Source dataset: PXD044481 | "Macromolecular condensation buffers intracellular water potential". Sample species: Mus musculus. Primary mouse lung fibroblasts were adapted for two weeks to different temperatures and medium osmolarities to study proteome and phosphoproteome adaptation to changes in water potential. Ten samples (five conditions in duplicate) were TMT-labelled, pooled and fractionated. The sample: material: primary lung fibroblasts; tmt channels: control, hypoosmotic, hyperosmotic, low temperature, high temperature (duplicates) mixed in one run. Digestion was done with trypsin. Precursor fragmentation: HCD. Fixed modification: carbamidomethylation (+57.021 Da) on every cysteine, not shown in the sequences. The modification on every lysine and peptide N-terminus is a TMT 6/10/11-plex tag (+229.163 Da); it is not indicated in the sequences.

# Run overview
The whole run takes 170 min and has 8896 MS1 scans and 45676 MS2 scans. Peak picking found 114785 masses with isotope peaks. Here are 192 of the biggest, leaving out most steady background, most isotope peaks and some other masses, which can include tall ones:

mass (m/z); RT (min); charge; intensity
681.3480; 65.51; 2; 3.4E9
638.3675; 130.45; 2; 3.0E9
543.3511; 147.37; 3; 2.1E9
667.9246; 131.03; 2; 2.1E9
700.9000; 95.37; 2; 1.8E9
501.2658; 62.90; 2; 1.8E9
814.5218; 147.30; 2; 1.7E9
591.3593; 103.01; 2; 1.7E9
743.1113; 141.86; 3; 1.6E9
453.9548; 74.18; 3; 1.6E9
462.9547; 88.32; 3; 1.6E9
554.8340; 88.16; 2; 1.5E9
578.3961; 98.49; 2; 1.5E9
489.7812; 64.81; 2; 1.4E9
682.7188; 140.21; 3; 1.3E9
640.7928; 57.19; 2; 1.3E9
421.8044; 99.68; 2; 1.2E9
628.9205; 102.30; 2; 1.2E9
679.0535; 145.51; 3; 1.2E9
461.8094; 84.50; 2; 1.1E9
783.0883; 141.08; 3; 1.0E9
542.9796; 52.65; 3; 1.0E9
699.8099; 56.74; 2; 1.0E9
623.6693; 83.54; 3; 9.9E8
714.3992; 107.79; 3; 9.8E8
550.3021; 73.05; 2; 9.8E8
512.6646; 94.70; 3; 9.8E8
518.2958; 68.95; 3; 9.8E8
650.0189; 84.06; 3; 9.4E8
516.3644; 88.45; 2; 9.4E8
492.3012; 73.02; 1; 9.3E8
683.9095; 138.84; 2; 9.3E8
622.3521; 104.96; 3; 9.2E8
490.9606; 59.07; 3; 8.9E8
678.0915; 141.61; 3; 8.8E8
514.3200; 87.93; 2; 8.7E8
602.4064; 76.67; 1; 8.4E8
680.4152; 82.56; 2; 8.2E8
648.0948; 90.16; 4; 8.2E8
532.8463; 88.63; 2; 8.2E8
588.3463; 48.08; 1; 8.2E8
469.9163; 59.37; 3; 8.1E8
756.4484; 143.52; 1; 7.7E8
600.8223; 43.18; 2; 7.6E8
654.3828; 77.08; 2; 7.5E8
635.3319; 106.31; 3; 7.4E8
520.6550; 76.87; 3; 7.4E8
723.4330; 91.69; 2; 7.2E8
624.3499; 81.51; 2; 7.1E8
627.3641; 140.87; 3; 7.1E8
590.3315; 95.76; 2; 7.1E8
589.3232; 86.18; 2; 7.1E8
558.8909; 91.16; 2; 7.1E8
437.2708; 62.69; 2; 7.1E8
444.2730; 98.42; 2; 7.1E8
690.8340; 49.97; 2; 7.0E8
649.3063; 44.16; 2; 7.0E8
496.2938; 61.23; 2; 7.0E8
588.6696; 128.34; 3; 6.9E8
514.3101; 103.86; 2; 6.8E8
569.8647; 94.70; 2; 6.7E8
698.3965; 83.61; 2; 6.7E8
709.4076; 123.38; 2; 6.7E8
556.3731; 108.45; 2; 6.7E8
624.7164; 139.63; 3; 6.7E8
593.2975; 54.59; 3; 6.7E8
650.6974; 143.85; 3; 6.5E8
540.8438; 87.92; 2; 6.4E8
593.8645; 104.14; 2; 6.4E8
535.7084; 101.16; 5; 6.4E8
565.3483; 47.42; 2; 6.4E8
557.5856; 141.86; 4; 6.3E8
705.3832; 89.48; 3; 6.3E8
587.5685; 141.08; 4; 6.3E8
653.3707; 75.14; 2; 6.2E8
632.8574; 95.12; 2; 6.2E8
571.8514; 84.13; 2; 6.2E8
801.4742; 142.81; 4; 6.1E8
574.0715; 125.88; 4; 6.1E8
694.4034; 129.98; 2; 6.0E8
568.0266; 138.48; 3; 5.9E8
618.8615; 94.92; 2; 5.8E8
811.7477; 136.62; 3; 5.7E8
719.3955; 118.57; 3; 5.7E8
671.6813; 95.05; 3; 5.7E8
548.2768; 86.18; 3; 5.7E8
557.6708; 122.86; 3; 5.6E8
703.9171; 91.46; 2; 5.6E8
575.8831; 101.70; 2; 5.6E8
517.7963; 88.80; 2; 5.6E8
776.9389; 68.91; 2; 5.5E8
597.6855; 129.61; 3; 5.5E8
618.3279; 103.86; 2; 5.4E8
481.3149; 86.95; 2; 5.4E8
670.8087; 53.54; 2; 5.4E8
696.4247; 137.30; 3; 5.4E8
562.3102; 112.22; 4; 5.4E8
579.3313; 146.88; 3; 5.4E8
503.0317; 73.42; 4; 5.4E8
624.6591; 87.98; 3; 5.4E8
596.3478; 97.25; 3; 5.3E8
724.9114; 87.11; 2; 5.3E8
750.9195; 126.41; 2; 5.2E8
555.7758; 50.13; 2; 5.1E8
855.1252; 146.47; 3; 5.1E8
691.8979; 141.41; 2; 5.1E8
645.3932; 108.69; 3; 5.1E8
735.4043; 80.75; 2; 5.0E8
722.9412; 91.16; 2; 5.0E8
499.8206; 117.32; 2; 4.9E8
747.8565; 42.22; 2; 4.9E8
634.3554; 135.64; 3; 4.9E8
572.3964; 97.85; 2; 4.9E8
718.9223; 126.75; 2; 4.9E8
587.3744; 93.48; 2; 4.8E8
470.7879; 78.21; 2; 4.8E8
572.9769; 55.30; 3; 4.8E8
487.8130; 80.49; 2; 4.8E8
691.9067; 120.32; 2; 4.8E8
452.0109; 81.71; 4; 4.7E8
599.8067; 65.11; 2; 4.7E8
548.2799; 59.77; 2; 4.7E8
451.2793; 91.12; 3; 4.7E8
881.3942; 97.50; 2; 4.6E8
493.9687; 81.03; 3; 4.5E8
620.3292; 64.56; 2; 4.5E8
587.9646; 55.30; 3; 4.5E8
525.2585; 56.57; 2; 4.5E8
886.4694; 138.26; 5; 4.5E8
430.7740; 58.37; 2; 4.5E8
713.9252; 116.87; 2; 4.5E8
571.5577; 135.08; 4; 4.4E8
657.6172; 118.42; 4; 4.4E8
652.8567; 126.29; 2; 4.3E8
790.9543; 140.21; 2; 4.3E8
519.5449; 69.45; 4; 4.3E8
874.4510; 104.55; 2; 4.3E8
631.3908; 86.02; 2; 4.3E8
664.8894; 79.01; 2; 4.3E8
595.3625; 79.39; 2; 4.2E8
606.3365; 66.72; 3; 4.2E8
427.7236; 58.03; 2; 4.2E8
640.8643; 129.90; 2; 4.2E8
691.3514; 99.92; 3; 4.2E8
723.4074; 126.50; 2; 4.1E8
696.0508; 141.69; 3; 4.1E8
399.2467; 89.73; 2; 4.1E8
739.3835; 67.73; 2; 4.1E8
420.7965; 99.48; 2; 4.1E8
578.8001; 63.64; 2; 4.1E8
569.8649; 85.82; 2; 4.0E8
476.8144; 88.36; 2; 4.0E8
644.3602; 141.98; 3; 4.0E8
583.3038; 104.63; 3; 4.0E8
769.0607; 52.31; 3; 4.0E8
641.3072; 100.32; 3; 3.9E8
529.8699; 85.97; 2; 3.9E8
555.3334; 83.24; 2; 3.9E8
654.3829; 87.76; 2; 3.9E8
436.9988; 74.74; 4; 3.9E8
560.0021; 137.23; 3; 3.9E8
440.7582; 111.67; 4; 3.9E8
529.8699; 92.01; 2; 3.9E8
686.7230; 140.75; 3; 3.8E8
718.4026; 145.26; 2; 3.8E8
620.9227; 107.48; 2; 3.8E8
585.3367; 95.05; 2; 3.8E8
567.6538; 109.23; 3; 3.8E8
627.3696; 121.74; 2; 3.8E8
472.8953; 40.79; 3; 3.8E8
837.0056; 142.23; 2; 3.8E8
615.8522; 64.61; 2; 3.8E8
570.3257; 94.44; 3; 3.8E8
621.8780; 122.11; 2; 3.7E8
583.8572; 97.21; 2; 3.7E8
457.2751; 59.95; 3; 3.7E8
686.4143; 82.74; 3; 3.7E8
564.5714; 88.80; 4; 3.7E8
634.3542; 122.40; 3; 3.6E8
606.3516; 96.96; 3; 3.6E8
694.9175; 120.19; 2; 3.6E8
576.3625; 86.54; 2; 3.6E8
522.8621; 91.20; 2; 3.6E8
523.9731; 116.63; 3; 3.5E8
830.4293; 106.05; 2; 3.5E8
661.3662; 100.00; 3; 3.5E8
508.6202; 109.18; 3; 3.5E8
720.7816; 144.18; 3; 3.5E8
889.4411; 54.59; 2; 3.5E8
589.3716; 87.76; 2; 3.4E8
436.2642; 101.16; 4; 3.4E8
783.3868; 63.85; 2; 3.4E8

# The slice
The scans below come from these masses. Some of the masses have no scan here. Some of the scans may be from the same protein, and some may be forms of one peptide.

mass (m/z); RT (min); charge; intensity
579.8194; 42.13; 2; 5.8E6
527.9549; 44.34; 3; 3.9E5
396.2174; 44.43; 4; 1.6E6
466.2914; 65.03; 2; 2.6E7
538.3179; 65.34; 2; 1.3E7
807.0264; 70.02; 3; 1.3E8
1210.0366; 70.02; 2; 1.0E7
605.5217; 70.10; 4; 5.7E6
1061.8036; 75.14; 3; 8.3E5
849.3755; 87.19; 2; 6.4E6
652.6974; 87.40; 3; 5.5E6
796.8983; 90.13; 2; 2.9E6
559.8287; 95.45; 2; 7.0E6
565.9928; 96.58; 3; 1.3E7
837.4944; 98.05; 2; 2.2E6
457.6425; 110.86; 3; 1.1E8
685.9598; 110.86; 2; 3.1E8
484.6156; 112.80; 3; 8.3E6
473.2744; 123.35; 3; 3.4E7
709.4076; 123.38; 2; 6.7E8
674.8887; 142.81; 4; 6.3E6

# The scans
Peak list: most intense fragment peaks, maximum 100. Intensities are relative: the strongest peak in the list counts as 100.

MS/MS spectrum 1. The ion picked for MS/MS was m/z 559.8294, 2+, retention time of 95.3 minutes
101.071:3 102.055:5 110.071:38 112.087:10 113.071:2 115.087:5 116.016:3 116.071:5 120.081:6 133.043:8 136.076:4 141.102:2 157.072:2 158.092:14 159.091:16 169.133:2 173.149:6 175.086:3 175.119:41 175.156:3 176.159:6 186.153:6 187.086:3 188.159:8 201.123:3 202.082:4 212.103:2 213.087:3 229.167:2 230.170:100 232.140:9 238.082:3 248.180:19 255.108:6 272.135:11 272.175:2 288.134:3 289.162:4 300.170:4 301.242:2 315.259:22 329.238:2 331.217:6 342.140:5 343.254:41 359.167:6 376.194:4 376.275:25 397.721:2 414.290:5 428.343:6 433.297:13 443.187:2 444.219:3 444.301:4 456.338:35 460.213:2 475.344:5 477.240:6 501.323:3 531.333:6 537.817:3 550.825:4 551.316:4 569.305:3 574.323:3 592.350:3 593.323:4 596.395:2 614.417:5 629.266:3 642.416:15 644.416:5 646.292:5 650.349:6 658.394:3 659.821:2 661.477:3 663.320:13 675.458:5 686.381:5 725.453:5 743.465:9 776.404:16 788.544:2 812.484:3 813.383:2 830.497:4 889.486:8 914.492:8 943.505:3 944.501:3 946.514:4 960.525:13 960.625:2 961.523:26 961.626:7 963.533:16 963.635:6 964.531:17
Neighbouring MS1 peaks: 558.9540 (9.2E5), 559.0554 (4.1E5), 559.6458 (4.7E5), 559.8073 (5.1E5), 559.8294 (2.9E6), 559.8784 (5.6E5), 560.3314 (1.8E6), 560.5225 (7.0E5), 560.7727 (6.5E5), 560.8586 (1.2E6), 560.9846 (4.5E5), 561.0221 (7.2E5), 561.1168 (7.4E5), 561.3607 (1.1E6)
Candidates, best first:
1. LIWTSNR (99%)
Protein: WD repeat-containing protein 7 (Wdr7, Q920I9)
Identified fragments:
ion	m/z
R-NH3 immonium	112.087
y1-NH3	158.092
W immonium	159.091
y1	175.119
intact tag	230.170
y2-NH3	272.135
y2	289.162
a1	315.259
b1	343.254
y3-NH3	359.167
y3	376.194
a2	428.343
b2	456.338
y4-NH3	460.213
y4	477.240
prec-H2O²⁺	550.825
prec-NH3²⁺	551.316
a3	614.417
b3	642.416
y5-NH3	646.292
y5	663.320
b4-H2O	725.453
b4	743.465
y6	776.404
b5-H2O	812.484
b5	830.497

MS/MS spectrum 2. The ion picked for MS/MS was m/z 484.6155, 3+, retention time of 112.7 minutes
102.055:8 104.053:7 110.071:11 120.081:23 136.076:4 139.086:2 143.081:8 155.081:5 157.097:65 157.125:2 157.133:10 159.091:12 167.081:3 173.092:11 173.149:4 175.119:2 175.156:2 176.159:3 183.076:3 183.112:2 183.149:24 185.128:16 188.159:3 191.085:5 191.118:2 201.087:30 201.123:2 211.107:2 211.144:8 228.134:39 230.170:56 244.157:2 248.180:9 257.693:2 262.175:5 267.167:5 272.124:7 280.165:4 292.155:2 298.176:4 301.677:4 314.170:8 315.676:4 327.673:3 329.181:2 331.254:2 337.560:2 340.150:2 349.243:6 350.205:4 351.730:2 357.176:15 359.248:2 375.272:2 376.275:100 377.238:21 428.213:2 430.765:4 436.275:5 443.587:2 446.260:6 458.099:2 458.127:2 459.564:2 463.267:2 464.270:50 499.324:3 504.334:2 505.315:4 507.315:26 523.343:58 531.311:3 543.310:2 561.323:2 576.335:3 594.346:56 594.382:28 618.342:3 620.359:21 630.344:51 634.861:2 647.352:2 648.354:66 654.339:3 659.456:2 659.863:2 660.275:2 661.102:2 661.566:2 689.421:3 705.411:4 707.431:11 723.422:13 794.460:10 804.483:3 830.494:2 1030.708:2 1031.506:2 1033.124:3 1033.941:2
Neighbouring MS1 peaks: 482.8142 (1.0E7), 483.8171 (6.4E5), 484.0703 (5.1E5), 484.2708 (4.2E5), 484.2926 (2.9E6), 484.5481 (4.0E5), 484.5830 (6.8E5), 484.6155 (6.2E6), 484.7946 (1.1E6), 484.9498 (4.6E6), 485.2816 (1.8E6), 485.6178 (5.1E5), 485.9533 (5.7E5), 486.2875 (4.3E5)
Candidates, best first:
1. FSPSPLSMK (99%)
Protein: [Pyruvate dehydrogenase (acetyl-transferring)] kinase isozyme 1, mitochondrial (Pdk1, Q8BFP9) (or a close relative)
Identified fragments:
ion	m/z
M immonium	104.053
F immonium	120.081
int. LS-H2O	183.112
int. PL-CO	183.149
int. LS	201.123
int. PL	211.144
intact tag	230.170
int. SPS	272.124
int. SPL-H2O	280.165
int. SPL	298.176
a1	349.243
y1-NH3	359.248
y1	376.275
b1	377.238
a2	436.275
y6²⁺	446.260
b2	464.270
y2	507.315
b3-H2O	543.310
b3	561.323
y3-H2O	576.335
y3	594.346
a4	620.359
b4-H2O	630.344
b4	648.354
y4-H2O	689.421
y4	707.431
y5	804.483

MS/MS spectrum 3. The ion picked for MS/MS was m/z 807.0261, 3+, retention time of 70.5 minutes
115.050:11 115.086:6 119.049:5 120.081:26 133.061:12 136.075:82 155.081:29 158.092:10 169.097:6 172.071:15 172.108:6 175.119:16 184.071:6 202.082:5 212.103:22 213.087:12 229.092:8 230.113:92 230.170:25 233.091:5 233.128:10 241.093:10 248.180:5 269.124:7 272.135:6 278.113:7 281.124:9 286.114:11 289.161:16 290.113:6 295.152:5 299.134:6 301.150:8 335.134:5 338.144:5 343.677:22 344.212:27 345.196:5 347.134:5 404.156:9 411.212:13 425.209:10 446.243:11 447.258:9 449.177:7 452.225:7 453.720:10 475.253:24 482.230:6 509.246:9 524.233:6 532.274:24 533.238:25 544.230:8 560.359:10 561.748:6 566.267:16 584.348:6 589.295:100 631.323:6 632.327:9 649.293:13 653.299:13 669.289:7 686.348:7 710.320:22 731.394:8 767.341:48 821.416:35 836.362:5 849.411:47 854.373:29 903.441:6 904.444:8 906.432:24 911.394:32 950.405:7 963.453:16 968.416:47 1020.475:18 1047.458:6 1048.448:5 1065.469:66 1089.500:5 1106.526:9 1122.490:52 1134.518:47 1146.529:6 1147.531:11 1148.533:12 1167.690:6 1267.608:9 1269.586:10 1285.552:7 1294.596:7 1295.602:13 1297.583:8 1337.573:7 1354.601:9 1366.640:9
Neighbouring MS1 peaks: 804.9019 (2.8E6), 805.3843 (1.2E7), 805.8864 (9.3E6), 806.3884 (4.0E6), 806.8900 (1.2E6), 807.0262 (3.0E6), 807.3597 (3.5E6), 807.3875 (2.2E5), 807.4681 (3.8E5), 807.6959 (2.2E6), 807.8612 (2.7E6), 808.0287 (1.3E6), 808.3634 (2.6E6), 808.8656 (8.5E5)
Candidates, best first:
1. NMGGPYGGGNYGPGGSGGSGGYGGR (99%)
Protein: Heterogeneous nuclear ribonucleoproteins A2/B1 (Hnrnpa2b1, O88569)
Identified fragments:
ion	m/z
int. GG	115.050
Y immonium	136.075
int. GP	155.081
y1-NH3	158.092
int. GN	172.071
y1	175.119
int. GGS-H2O	184.071
int. GGS	202.082
int. GGP	212.103
int. GGN	229.092
intact tag	230.170
int. GPGG	269.124
y3-NH3	272.135
int. NY	278.113
int. GGGN	286.114
y3	289.161
int. PGGS	299.134
int. GNY	335.134
b1	344.212
a2	447.258
y4	452.225
b2	475.253
y5	509.246
y13-H2O²⁺	524.233
b3	532.274
y13²⁺	533.238
y14²⁺	561.748
y6	566.267
b4	589.295
y7	653.299
b5	686.348
y8	710.320
y9	767.341
a6	821.416
y10-H2O	836.362
b6	849.411
y10	854.373
b7	906.432
y11	911.394
y12-H2O	950.405
b8	963.453
y12	968.416
b9	1020.475
y13-H2O	1047.458
y13-NH3	1048.448
y13	1065.469
a10	1106.526
y14	1122.490
b10	1134.518
a11	1269.586
y15	1285.552
b11	1297.583
b12-NH3	1337.573
b12	1354.601

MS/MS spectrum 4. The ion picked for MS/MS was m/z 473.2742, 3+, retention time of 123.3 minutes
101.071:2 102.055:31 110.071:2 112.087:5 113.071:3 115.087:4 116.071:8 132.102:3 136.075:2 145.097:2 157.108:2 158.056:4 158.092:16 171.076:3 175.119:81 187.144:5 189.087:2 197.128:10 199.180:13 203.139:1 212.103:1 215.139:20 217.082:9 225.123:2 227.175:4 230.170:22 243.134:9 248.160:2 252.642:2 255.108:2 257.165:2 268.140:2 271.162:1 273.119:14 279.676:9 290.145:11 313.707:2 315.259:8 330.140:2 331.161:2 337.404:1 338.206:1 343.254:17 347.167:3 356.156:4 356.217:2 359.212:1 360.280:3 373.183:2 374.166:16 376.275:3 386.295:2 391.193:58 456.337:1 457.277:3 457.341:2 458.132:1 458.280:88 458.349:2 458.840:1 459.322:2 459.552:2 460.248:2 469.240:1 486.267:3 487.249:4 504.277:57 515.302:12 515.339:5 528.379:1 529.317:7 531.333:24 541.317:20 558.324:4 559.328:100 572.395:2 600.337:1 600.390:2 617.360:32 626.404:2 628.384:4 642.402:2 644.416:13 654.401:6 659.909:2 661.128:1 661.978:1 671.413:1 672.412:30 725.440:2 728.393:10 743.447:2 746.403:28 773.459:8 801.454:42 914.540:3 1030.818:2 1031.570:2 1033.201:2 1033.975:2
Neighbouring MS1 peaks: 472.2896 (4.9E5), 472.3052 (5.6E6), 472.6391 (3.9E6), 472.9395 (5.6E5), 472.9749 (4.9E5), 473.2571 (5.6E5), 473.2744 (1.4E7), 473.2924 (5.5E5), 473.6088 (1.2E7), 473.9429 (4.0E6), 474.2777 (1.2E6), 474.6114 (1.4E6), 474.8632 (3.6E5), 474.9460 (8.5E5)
Candidates, best first:
1. IDTIEIITDR (99%)
Protein: Heterogeneous nuclear ribonucleoproteins A2/B1 (Hnrnpa2b1, O88569)
Identified fragments:
ion	m/z
E immonium	102.055
R-NH3 immonium	112.087
y1-H2O	157.108
y1-NH3	158.092
y1	175.119
int. TI-CO	187.144
int. DT-CO	189.087
int. TI-H2O	197.128
int. II-CO	199.180
int. TI	215.139
int. DT	217.082
int. IE-H2O	225.123
int. II	227.175
intact tag	230.170
int. IE	243.134
y4²⁺	252.642
y2-NH3	273.119
y2	290.145
a1	315.259
int. IEI-H2O	338.206
b1	343.254
int. IEI	356.217
y3-H2O	373.183
y3-NH3	374.166
y3	391.193
b2	458.280
y4-H2O	486.267
y4-NH3	487.249
y4	504.277
a3	531.333
b3-H2O	541.317
b3	559.328
y5-NH3	600.337
y5	617.360
a4	644.416
b4-H2O	654.401
b4	672.412
y6-H2O	728.393
y6	746.403
a5	773.459
b5	801.454
b6	914.540

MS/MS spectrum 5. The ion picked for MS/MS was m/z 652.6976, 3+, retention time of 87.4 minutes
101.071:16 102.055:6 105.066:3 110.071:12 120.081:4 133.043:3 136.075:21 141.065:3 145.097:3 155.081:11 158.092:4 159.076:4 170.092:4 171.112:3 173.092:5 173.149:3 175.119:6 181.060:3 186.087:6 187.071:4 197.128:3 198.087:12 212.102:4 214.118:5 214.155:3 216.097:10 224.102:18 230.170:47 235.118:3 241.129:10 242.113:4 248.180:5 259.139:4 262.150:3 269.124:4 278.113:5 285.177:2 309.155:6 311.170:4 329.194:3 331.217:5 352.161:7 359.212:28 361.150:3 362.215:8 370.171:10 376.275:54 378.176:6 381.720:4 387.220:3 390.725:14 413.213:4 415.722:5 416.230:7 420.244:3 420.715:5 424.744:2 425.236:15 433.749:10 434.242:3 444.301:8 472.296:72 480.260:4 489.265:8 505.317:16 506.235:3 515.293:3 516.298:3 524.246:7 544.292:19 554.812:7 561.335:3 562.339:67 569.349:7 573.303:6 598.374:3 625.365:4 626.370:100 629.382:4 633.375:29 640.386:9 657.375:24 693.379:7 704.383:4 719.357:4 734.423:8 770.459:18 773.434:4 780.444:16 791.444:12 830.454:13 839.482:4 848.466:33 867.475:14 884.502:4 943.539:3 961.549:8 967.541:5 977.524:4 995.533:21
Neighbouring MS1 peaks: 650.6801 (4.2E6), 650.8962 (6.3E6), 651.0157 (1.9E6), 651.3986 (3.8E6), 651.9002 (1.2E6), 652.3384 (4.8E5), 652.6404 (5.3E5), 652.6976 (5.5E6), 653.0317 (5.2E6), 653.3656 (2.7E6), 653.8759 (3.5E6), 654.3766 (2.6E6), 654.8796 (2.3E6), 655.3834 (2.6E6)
Candidates, best first:
1. ELPGPGSQLGGTAGEK (99%)
Protein: Translation initiation factor eIF2B subunit delta (Eif2b4, Q61749)
Identified fragments:
ion	m/z
Q immonium	101.071
E immonium	102.055
int. GT-H2O	141.065
int. TA-CO	145.097
int. PG	155.081
int. GT	159.076
int. LG	171.112
int. TA	173.092
int. GE	187.071
int. SQ-H2O	198.087
int. GPG	212.102
int. SQ	216.097
int. PGS-H2O	224.102
intact tag	230.170
int. PGS	242.113
int. PGPG	309.155
a1	331.217
b1	359.212
int. PGSQ	370.171
y1	376.275
y6-H2O²⁺	387.220
a2	444.301
b2	472.296
y2	505.317
int. PGPGSQ	524.246
y3	562.339
b3	569.349
a4	598.374
b4	626.370
y4	633.375
y5	734.423
y6-H2O	773.434
b6	780.444
y6	791.444
y7-H2O	830.454
a7	839.482
y7	848.466
b7	867.475
y8-H2O	943.539
y8	961.549
a8	967.541
b8-H2O	977.524
b8	995.533

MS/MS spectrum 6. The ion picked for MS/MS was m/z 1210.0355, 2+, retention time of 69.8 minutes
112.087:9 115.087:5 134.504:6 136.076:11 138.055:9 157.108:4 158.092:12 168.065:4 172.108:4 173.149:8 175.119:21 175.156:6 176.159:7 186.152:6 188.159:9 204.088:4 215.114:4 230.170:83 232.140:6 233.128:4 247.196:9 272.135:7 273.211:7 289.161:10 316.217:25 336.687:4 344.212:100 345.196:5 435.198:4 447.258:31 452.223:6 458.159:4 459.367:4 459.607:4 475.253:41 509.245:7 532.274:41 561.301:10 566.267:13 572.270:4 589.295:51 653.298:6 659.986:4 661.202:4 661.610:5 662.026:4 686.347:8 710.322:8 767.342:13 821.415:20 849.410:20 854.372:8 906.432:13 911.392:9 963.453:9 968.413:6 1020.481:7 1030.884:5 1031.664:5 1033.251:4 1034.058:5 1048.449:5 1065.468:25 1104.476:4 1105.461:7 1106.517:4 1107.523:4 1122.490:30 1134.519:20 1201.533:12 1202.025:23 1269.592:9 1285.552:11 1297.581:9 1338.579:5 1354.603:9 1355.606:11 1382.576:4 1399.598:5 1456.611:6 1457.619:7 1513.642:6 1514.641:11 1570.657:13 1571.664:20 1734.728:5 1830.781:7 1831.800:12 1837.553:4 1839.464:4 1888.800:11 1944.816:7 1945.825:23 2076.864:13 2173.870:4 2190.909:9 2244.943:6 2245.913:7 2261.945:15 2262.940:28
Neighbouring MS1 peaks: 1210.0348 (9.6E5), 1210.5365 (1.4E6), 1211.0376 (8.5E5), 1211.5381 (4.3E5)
The same neutral mass as scan 3, in a different charge state. The peaks in common include that scan's y8, y9, y10, y11, y12, y13, y14 and y15.
Candidates, best first:
1. NMGGPYGGGNYGPGGSGGSGGYGGR (99%)
Protein: Heterogeneous nuclear ribonucleoproteins A2/B1 (Hnrnpa2b1, O88569)
Identified fragments:
ion	m/z
R-NH3 immonium	112.087
Y immonium	136.076
y1-H2O	157.108
y1-NH3	158.092
y1	175.119
y2-NH3	215.114
intact tag	230.170
y2	232.140
y3-NH3	272.135
y3	289.161
a1	316.217
b1	344.212
y4-NH3	435.198
a2	447.258
y4	452.223
b2	475.253
y5	509.245
b3	532.274
a4	561.301
y6	566.267
b4-NH3	572.270
b4	589.295
y7	653.298
b5	686.347
y8	710.322
y9	767.342
a6	821.415
b6	849.410
y10	854.372
b7	906.432
y11	911.392
b8	963.453
y12	968.413
b9	1020.481
y13-NH3	1048.449
y13	1065.468
y14-H2O	1104.476
y14-NH3	1105.461
a10	1106.517
a10 M+1	1107.523
y14	1122.490
b10	1134.519
prec-NH3²⁺	1201.533
prec-NH3²⁺ M+1	1202.025
a11	1269.592
y15	1285.552
b11	1297.581
b12	1354.603
b12 M+1	1355.606
y16-NH3	1382.576
y16	1399.598
y17	1456.611
y17 M+1	1457.619
y18	1513.642
y18 M+1	1514.641
y19	1570.657
y19 M+1	1571.664
y21	1830.781
y21 M+1	1831.800
y23	1944.816
b24	2244.943

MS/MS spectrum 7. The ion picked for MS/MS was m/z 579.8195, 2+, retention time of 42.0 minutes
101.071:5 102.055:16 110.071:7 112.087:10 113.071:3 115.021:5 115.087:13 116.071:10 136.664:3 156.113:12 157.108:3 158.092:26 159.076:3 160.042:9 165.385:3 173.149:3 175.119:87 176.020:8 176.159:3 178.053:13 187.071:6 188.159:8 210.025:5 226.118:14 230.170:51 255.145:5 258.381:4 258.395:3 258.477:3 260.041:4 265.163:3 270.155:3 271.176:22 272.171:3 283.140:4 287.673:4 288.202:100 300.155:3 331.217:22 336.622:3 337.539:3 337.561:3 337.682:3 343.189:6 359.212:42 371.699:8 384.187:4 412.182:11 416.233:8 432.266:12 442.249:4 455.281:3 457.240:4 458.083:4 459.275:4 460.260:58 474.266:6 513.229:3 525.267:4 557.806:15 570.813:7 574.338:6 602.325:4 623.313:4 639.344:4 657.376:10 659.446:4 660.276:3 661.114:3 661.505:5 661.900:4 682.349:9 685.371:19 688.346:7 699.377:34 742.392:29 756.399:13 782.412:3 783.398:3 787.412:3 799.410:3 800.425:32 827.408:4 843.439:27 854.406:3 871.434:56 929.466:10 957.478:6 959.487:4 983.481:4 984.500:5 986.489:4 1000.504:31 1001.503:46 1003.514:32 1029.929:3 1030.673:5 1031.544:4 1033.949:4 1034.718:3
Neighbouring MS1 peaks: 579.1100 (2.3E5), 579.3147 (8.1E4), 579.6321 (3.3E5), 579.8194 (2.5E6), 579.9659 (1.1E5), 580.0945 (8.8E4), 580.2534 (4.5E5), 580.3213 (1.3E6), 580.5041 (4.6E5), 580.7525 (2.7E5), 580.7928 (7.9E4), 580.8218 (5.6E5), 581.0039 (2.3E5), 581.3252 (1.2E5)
Candidates, best first:
1. ETPQGELR (99%)
Protein: SH3 domain-binding protein 5-like (Sh3bp5l, Q99LH9)
Identified fragments:
ion	m/z
Q immonium	101.071
E immonium	102.055
R-NH3 immonium	112.087
y1-H2O	157.108
y1-NH3	158.092
int. GE-CO	159.076
y1	175.119
int. GE	187.071
int. PQ	226.118
intact tag	230.170
y2-NH3	271.176
int. PQG	283.140
y2	288.202
int. GEL	300.155
a1	331.217
b1	359.212
int. TPQG	384.187
int. PQGE	412.182
a2	432.266
b2-H2O	442.249
y4-NH3	457.240
b2	460.260
y4	474.266
int. PQGEL	525.267
prec-H2O²⁺	570.813
y5	602.325
a4	657.376
y6-NH3	682.349
b4	685.371
y6	699.377
b5	742.392
y7-H2O	782.412
y7-NH3	783.398
y7	800.425
a6	843.439
b6-NH3	854.406
b6	871.434

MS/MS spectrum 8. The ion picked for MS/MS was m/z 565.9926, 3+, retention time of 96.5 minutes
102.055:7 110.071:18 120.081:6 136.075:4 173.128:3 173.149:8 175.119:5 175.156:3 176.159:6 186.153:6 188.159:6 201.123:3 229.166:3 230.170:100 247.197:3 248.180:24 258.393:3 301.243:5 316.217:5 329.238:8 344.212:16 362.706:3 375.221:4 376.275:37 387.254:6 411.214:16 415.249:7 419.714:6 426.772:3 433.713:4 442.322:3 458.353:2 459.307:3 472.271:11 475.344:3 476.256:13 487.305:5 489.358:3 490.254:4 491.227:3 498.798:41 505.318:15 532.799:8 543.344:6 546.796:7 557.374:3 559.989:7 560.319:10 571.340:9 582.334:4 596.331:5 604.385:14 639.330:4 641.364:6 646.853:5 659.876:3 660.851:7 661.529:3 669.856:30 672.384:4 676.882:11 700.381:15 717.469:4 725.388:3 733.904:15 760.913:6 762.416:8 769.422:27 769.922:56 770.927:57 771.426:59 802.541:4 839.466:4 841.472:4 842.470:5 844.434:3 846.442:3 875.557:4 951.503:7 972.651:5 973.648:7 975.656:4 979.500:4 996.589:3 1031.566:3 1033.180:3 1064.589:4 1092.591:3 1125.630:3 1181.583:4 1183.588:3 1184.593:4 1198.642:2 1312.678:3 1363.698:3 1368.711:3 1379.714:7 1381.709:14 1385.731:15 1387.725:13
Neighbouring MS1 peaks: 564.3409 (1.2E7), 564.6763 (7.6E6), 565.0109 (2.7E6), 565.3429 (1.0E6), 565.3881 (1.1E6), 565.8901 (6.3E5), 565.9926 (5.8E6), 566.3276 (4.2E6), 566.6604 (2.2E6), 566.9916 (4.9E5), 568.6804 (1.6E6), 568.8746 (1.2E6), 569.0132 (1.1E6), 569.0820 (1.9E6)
Candidates, best first: none found

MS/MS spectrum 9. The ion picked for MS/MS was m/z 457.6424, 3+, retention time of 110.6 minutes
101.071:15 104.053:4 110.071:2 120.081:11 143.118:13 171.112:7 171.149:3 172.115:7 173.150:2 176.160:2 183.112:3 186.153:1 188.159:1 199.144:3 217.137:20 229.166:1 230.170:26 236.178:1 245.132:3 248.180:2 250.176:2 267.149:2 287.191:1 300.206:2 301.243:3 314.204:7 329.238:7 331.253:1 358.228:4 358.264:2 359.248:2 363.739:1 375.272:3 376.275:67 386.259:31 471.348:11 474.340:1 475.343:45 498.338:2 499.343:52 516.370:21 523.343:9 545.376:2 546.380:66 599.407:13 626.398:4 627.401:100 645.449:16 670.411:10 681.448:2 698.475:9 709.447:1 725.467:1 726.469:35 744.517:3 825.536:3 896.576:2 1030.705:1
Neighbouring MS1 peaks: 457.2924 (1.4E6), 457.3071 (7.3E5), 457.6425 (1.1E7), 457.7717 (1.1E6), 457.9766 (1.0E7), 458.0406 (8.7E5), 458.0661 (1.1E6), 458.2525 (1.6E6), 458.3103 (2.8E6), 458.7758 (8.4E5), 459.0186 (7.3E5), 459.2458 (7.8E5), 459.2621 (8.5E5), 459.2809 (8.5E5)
Candidates, best first:
1. VGLQVVAVK (99%)
Protein: 60 kDa heat shock protein, mitochondrial (Hspd1, P63038)
Identified fragments:
ion	m/z
Q immonium	101.071
int. GL-CO	143.118
int. GL	171.112
int. VV-CO	171.149
int. VV	199.144
intact tag	230.170
a1	301.243
b1	329.238
a2	358.264
y1-NH3	359.248
y1	376.275
b2	386.259
a3	471.348
y2	475.343
b3	499.343
y3	546.380
a4	599.407
b4	627.401
y4	645.449
a5	698.475
b5-NH3	709.447
b5	726.469
y5	744.517
b6	825.536
b7	896.576

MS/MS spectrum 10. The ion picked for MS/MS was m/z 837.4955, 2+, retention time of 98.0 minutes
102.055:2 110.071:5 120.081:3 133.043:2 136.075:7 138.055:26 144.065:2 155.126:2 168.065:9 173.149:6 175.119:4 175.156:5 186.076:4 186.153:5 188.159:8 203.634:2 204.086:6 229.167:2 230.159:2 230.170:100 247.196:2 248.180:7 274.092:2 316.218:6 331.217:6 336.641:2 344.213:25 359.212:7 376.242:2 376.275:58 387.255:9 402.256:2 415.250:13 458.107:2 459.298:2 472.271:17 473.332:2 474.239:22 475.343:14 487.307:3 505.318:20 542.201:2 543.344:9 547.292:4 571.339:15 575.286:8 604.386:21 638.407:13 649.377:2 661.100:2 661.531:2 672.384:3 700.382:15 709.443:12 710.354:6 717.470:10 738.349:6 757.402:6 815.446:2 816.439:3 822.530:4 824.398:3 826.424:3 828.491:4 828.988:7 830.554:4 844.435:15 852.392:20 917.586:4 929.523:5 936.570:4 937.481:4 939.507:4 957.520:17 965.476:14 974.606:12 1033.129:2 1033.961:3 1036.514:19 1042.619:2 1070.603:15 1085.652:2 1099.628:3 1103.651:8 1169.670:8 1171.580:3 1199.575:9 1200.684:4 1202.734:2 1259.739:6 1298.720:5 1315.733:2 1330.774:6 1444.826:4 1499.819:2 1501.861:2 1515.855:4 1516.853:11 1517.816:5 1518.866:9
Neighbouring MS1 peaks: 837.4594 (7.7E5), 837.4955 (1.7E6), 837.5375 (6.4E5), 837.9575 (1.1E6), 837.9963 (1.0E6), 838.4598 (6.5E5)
Candidates, best first:
1. NAGVEGSLIVEK (99%)
Protein: 60 kDa heat shock protein, mitochondrial (Hspd1, P63038)
Identified fragments:
ion	m/z
E immonium	102.055
intact tag	230.170
a1	316.218
b1	344.213
y1	376.275
a2	387.255
b2	415.250
y6²⁺	459.298
b3	472.271
y2-H2O	487.307
y2	505.318
a4	543.344
b4	571.339
y3	604.386
a5	672.384
b5	700.382
y4	717.470
b6	757.402
a7	816.439
b7-H2O	826.424
prec-H2O²⁺	828.491
prec-NH3²⁺	828.988
y5	830.554
b7	844.435
y6	917.586
a8	929.523
b8-H2O	939.507
b8	957.520
y7	974.606
b9	1070.603
y8	1103.651
b10	1169.670
y10	1259.739
b11	1298.720
y11	1330.774
Probably mixed in: EDTYNLAYVK/2 at m/z 837.46, with b2 474.239, y2 475.343, b3 575.286, y3 638.407, y4 709.443, b4 738.349, y5 822.530, b5 852.392, y6 936.570, b6 965.476, b7 1036.514, y7 1099.628, b8 1199.575, y8 1200.684

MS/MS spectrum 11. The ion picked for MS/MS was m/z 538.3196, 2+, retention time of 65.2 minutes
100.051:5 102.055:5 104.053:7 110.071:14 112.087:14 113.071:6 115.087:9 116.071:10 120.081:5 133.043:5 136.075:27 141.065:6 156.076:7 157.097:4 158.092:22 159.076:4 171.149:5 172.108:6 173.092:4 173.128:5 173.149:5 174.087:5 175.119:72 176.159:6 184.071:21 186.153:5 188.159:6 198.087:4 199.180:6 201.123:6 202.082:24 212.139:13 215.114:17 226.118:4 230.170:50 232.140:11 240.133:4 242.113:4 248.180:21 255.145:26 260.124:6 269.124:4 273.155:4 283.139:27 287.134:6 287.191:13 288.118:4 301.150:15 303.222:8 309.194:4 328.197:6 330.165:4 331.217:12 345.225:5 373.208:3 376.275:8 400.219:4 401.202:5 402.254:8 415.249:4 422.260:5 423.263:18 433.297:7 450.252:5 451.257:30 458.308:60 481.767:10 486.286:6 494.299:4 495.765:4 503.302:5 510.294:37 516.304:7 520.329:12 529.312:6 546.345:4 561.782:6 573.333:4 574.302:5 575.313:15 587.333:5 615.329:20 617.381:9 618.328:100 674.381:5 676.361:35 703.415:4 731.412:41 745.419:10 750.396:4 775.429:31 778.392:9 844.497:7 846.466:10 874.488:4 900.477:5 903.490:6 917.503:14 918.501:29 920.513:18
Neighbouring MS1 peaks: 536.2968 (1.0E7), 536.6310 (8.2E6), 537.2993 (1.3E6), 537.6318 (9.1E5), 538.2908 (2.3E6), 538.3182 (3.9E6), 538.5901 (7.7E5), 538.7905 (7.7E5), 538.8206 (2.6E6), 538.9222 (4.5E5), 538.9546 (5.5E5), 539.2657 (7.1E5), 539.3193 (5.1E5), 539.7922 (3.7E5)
Candidates, best first:
1. TATDLIGR (99%)
Protein: WD repeat-containing protein 7 (Wdr7, Q920I9)
Identified fragments:
ion	m/z
R-NH3 immonium	112.087
y1-NH3	158.092
y1	175.119
y2-NH3	215.114
intact tag	230.170
y2	232.140
int. ATD	288.118
a1	303.222
y3-NH3	328.197
int. TDL	330.165
b1	331.217
y3	345.225
int. ATDL	401.202
b2	402.254
y4	458.308
b3	503.302
prec-H2O²⁺	529.312
y5	573.333
b4	618.328
y6	674.381
a5	703.415
b5	731.412
y7	745.419
b6	844.497
Probably mixed in: ANAEYMSPSGK/3 at m/z 538.28, with y1 376.275, b2 415.249, y2 433.297, b3 486.286, y3 520.329, b4 615.329, y4 617.381, b5 778.392

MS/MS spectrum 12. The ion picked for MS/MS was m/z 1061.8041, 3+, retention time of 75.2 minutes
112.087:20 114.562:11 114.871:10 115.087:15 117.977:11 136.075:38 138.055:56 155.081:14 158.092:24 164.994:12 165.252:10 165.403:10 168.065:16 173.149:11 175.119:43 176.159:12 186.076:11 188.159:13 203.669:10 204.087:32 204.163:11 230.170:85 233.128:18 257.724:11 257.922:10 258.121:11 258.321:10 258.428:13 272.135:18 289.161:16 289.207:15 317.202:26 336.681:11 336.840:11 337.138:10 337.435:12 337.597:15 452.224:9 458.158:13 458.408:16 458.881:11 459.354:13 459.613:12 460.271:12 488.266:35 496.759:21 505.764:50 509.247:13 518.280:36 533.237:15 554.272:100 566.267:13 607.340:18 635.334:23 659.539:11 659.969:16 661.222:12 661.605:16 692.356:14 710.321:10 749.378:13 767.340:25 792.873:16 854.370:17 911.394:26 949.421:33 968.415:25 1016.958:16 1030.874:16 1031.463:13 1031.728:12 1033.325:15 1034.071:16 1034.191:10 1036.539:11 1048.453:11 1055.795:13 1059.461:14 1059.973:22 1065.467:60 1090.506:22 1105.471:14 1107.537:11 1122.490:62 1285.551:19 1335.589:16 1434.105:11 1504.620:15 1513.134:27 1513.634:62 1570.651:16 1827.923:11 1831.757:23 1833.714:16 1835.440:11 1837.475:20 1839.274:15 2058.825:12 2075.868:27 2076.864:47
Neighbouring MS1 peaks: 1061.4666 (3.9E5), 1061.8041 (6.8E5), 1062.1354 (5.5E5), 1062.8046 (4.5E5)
Candidates, best first:
1. SGNFGGSRN(deam)MGGPYGGGNYGPGGSGGSGGYGGR as its M+1 isotope (90%)
Protein: Heterogeneous nuclear ribonucleoproteins A2/B1 (Hnrnpa2b1, O88569)
Identified fragments:
ion	m/z
R-NH3 immonium	112.087
Y immonium	136.075
int. GP	155.081
y1-NH3	158.092
y1	175.119
intact tag	230.170
y3-NH3	272.135
y3	289.161
a1	289.207
b1	317.202
y4	452.224
a3	460.271
b3	488.266
b8²⁺	496.759
y5	509.247
y13²⁺	533.237
b9²⁺	554.272
y6	566.267
a4	607.340
b4	635.334
b5	692.356
y8	710.321
b6	749.378
y9	767.340
y10	854.370
y11	911.394
b18²⁺	949.421
y12	968.415
prec-NH3³⁺	1055.795
b20²⁺	1059.461
y13	1065.467
b9-NH3	1090.506
y14-NH3	1105.471
b9	1107.537
y14	1122.490
y15	1285.551
b12-NH3	1335.589
y18	1513.634
y19	1570.651
y24-NH3	2058.825
y24	2075.868
y24 M+1	2076.864

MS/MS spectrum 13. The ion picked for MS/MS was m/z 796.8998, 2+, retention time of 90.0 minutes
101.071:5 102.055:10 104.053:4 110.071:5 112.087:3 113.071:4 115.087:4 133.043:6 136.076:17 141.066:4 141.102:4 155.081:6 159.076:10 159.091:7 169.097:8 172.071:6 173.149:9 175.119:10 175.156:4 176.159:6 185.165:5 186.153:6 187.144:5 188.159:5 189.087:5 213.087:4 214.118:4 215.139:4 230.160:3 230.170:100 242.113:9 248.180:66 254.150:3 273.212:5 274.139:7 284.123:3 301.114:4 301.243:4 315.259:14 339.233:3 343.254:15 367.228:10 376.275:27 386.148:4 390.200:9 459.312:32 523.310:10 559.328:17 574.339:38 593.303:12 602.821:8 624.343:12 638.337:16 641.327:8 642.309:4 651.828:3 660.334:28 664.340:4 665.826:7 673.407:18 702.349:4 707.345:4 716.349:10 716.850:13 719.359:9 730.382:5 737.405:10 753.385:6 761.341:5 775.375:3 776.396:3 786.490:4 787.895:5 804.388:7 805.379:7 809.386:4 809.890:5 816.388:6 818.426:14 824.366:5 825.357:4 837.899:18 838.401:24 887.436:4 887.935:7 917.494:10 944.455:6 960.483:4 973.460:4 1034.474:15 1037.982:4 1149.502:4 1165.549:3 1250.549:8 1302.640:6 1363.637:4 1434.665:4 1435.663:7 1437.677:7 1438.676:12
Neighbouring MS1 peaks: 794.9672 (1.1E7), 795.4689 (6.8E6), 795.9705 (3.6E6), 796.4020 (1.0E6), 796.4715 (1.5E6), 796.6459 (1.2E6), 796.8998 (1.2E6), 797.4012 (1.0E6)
Candidates, best first:
1. LTDCVVMRDPAS (99%)
Protein: Heterogeneous nuclear ribonucleoproteins A2/B1 (Hnrnpa2b1, O88569)
Identified fragments:
ion	m/z
M immonium	104.053
R-NH3 immonium	112.087
C(cam) immonium	133.043
y2-H2O	159.076
intact tag	230.170
y3	274.139
a1	315.259
b1	343.254
b3	559.328
b8²⁺	602.821
b9-NH3²⁺	651.828
b9²⁺	660.334
b4	719.359
y7	775.375
prec-H2O²⁺	787.895
b5	818.426
b6	917.494
y9	1034.474
y10	1149.502
y11	1250.549
b9-NH3	1302.640

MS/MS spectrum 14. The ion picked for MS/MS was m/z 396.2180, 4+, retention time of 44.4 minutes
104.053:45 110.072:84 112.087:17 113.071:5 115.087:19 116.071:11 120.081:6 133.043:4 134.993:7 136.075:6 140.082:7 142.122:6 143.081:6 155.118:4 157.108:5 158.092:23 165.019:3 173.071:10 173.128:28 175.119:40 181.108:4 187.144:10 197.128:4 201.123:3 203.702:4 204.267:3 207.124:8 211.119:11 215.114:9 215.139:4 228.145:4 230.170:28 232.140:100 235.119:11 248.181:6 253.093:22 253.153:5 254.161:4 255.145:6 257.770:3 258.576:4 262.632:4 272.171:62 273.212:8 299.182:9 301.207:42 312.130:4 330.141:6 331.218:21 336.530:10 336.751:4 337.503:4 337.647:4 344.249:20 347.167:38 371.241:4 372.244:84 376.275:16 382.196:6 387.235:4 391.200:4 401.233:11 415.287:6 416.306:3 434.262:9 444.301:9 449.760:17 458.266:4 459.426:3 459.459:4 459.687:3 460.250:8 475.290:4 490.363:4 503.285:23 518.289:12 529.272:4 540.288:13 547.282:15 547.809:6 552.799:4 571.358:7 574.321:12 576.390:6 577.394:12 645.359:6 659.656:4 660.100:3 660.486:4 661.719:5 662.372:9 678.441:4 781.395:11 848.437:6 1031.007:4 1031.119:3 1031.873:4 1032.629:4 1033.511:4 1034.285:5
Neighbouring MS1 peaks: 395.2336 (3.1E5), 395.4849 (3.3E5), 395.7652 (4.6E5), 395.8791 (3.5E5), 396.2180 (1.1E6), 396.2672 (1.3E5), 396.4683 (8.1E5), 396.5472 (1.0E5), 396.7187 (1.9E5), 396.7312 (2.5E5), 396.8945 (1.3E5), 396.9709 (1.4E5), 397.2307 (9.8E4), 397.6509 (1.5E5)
Candidates, best first:
1. AAMAARPHSIDGR (99%)
Protein: Heterogeneous nuclear ribonucleoproteins A2/B1 (Hnrnpa2b1, O88569)
Identified fragments:
ion	m/z
M immonium	104.053
H immonium	110.072
R-NH3 immonium	112.087
int. AA-CO	115.087
int. AA	143.081
y1-H2O	157.108
y1-NH3	158.092
int. SI-CO	173.128
y1	175.119
int. SI	201.123
int. PH-CO	207.124
y2-NH3	215.114
int. AR	228.145
intact tag	230.170
y2	232.140
int. PH	235.119
int. RP	254.161
a1	273.212
int. AAR	299.182
b1	301.207
y3-NH3	330.141
a2	344.249
y3	347.167
b2	372.244
y7-H2O²⁺	382.196
y7²⁺	391.200
b6²⁺	401.233
b7²⁺	449.760
y4	460.250
a3	475.290
b3	503.285
b8²⁺	518.289
y5-H2O	529.272
y10²⁺	540.288
y5	547.282
b9-H2O²⁺	552.799
b4	574.321
b5	645.359
y7	781.395

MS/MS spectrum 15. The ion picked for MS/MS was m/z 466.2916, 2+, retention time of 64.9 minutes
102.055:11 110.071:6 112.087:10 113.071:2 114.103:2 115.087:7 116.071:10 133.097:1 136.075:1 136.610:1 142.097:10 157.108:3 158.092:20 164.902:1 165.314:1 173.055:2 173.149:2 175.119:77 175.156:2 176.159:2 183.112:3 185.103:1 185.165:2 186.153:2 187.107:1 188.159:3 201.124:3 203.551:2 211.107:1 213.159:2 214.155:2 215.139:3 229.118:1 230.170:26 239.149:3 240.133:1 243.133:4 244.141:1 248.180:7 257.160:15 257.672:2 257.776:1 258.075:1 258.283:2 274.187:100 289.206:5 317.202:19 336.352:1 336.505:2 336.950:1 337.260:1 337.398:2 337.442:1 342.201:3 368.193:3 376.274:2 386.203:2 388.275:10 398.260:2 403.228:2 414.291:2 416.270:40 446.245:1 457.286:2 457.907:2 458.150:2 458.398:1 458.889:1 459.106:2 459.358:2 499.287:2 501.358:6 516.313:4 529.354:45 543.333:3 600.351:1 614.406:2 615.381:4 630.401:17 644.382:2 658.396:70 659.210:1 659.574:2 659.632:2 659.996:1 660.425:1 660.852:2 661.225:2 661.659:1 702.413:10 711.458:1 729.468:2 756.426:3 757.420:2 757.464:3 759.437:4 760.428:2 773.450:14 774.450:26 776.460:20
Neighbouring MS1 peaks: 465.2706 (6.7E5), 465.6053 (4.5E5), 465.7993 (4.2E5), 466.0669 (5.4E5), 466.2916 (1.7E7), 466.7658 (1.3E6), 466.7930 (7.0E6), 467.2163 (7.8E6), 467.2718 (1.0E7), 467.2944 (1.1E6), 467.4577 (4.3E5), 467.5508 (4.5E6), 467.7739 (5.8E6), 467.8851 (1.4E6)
Candidates, best first: unidentified

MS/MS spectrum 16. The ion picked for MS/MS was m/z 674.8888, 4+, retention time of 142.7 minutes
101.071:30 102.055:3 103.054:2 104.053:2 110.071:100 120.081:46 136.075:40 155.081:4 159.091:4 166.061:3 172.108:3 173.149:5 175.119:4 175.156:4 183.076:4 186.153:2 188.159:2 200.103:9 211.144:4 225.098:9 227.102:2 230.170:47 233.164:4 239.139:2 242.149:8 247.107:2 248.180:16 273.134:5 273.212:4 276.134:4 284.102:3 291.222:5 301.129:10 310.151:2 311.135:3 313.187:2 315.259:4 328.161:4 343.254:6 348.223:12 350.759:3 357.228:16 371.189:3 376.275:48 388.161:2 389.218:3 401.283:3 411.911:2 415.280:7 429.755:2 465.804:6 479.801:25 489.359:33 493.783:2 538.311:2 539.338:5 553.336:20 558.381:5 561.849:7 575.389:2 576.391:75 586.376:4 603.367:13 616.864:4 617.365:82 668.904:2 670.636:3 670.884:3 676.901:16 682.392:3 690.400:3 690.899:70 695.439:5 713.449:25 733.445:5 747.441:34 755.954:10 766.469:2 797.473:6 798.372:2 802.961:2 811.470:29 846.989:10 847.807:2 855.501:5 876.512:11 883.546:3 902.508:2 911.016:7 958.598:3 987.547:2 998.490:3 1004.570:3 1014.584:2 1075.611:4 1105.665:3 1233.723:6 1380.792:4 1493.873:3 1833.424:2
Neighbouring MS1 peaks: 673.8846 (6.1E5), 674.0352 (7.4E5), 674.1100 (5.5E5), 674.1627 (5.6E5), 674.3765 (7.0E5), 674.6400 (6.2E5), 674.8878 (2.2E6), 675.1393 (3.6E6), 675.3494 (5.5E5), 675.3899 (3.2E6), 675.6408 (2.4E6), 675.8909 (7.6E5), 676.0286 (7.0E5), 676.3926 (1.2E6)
Candidates, best first:
1. IKEEFQFLQAQYHSLK (99%)
Protein: Transducin-like enhancer protein 1 (Tle1, Q62440) (or a close relative)
Identified fragments:
ion	m/z
Q immonium	101.071
E immonium	102.055
H immonium	110.071
F immonium	120.081
Y immonium	136.075
int. QA-CO	172.108
int. QA	200.103
int. HS	225.098
intact tag	230.170
int. LQ	242.149
int. YH-CO	273.134
int. FQ	276.134
int. YH	301.129
int. LQA	313.187
a1	315.259
int. QAQ	328.161
b1	343.254
y4-H2O²⁺	348.223
b2²⁺	350.759
y4²⁺	357.228
y1	376.275
int. YHS	388.161
int. QFL	389.218
b3²⁺	415.280
y5-H2O²⁺	429.755
b4²⁺	479.801
y2	489.359
y6-H2O²⁺	493.783
y7²⁺	538.311
b5²⁺	553.336
y3-H2O	558.381
y3	576.391
b6²⁺	617.365
prec-NH3⁴⁺	670.636
prec-NH3⁴⁺ M+1	670.884
b7-NH3²⁺	682.392
b7²⁺	690.899
y4-H2O	695.439
y4	713.449
b8²⁺	747.441
b9-NH3²⁺	802.961
b9²⁺	811.470
b10²⁺	846.989
y5	876.512
b11-NH3²⁺	902.508
b11²⁺	911.016
b4	958.598
y6-NH3	987.547
y6	1004.570
y7	1075.611
b5	1105.665
b6	1233.723
b7	1380.792
b8	1493.873

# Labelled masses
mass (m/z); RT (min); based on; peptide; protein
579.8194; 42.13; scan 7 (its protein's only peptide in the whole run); ETPQGELR; Sh3bp5l (rests on one peptide)
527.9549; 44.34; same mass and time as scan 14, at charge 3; AAMAARPHSIDGR; Hnrnpa2b1
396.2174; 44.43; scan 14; AAMAARPHSIDGR; Hnrnpa2b1
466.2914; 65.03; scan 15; unknown; -
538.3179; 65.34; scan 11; TATDLIGR; Wdr7
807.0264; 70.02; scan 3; NMGGPYGGGNYGPGGSGGSGGYGGR; Hnrnpa2b1
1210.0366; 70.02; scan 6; NMGGPYGGGNYGPGGSGGSGGYGGR; Hnrnpa2b1
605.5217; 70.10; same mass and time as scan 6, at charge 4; NMGGPYGGGNYGPGGSGGSGGYGGR; Hnrnpa2b1
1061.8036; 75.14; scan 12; SGNFGGSRN(deam)MGGPYGGGNYGPGGSGGSGGYGGR as its M+1 isotope; Hnrnpa2b1
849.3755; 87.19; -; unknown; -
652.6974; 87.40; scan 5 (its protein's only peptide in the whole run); ELPGPGSQLGGTAGEK; Eif2b4 (rests on one peptide)
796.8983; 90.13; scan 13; LTDCVVMRDPAS; Hnrnpa2b1
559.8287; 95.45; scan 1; LIWTSNR; Wdr7
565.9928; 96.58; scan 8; unknown; -
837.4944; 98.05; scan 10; NAGVEGSLIVEK; Hspd1
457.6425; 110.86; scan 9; VGLQVVAVK; Hspd1
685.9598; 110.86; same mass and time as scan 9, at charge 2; VGLQVVAVK; Hspd1
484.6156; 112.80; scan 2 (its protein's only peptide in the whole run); FSPSPLSMK; Pdk1 (or a close relative) (rests on one peptide)
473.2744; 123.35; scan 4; IDTIEIITDR; Hnrnpa2b1
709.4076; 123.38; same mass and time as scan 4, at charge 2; IDTIEIITDR; Hnrnpa2b1
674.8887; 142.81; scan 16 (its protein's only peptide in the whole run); IKEEFQFLQAQYHSLK; Tle1 (or a close relative) (rests on one peptide)

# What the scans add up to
- Scans 1 and 11: 2 peptides of WD repeat-containing protein 7 (Wdr7, Q920I9). These scans cover residues 1199-1206 and 1467-1473 of its 1489 residues.
- Scans 3, 4, 6, 12, 13 and 14: 5 peptides of Heterogeneous nuclear ribonucleoproteins A2/B1 (Hnrnpa2b1, O88569). These scans cover residues 47-58, 77-89, 138-147 and 318-350 of its 353 residues.
- Scans 9 and 10: 2 peptides of 60 kDa heat shock protein, mitochondrial (Hspd1, P63038). These scans cover residues 293-301 and 482-493 of its 573 residues.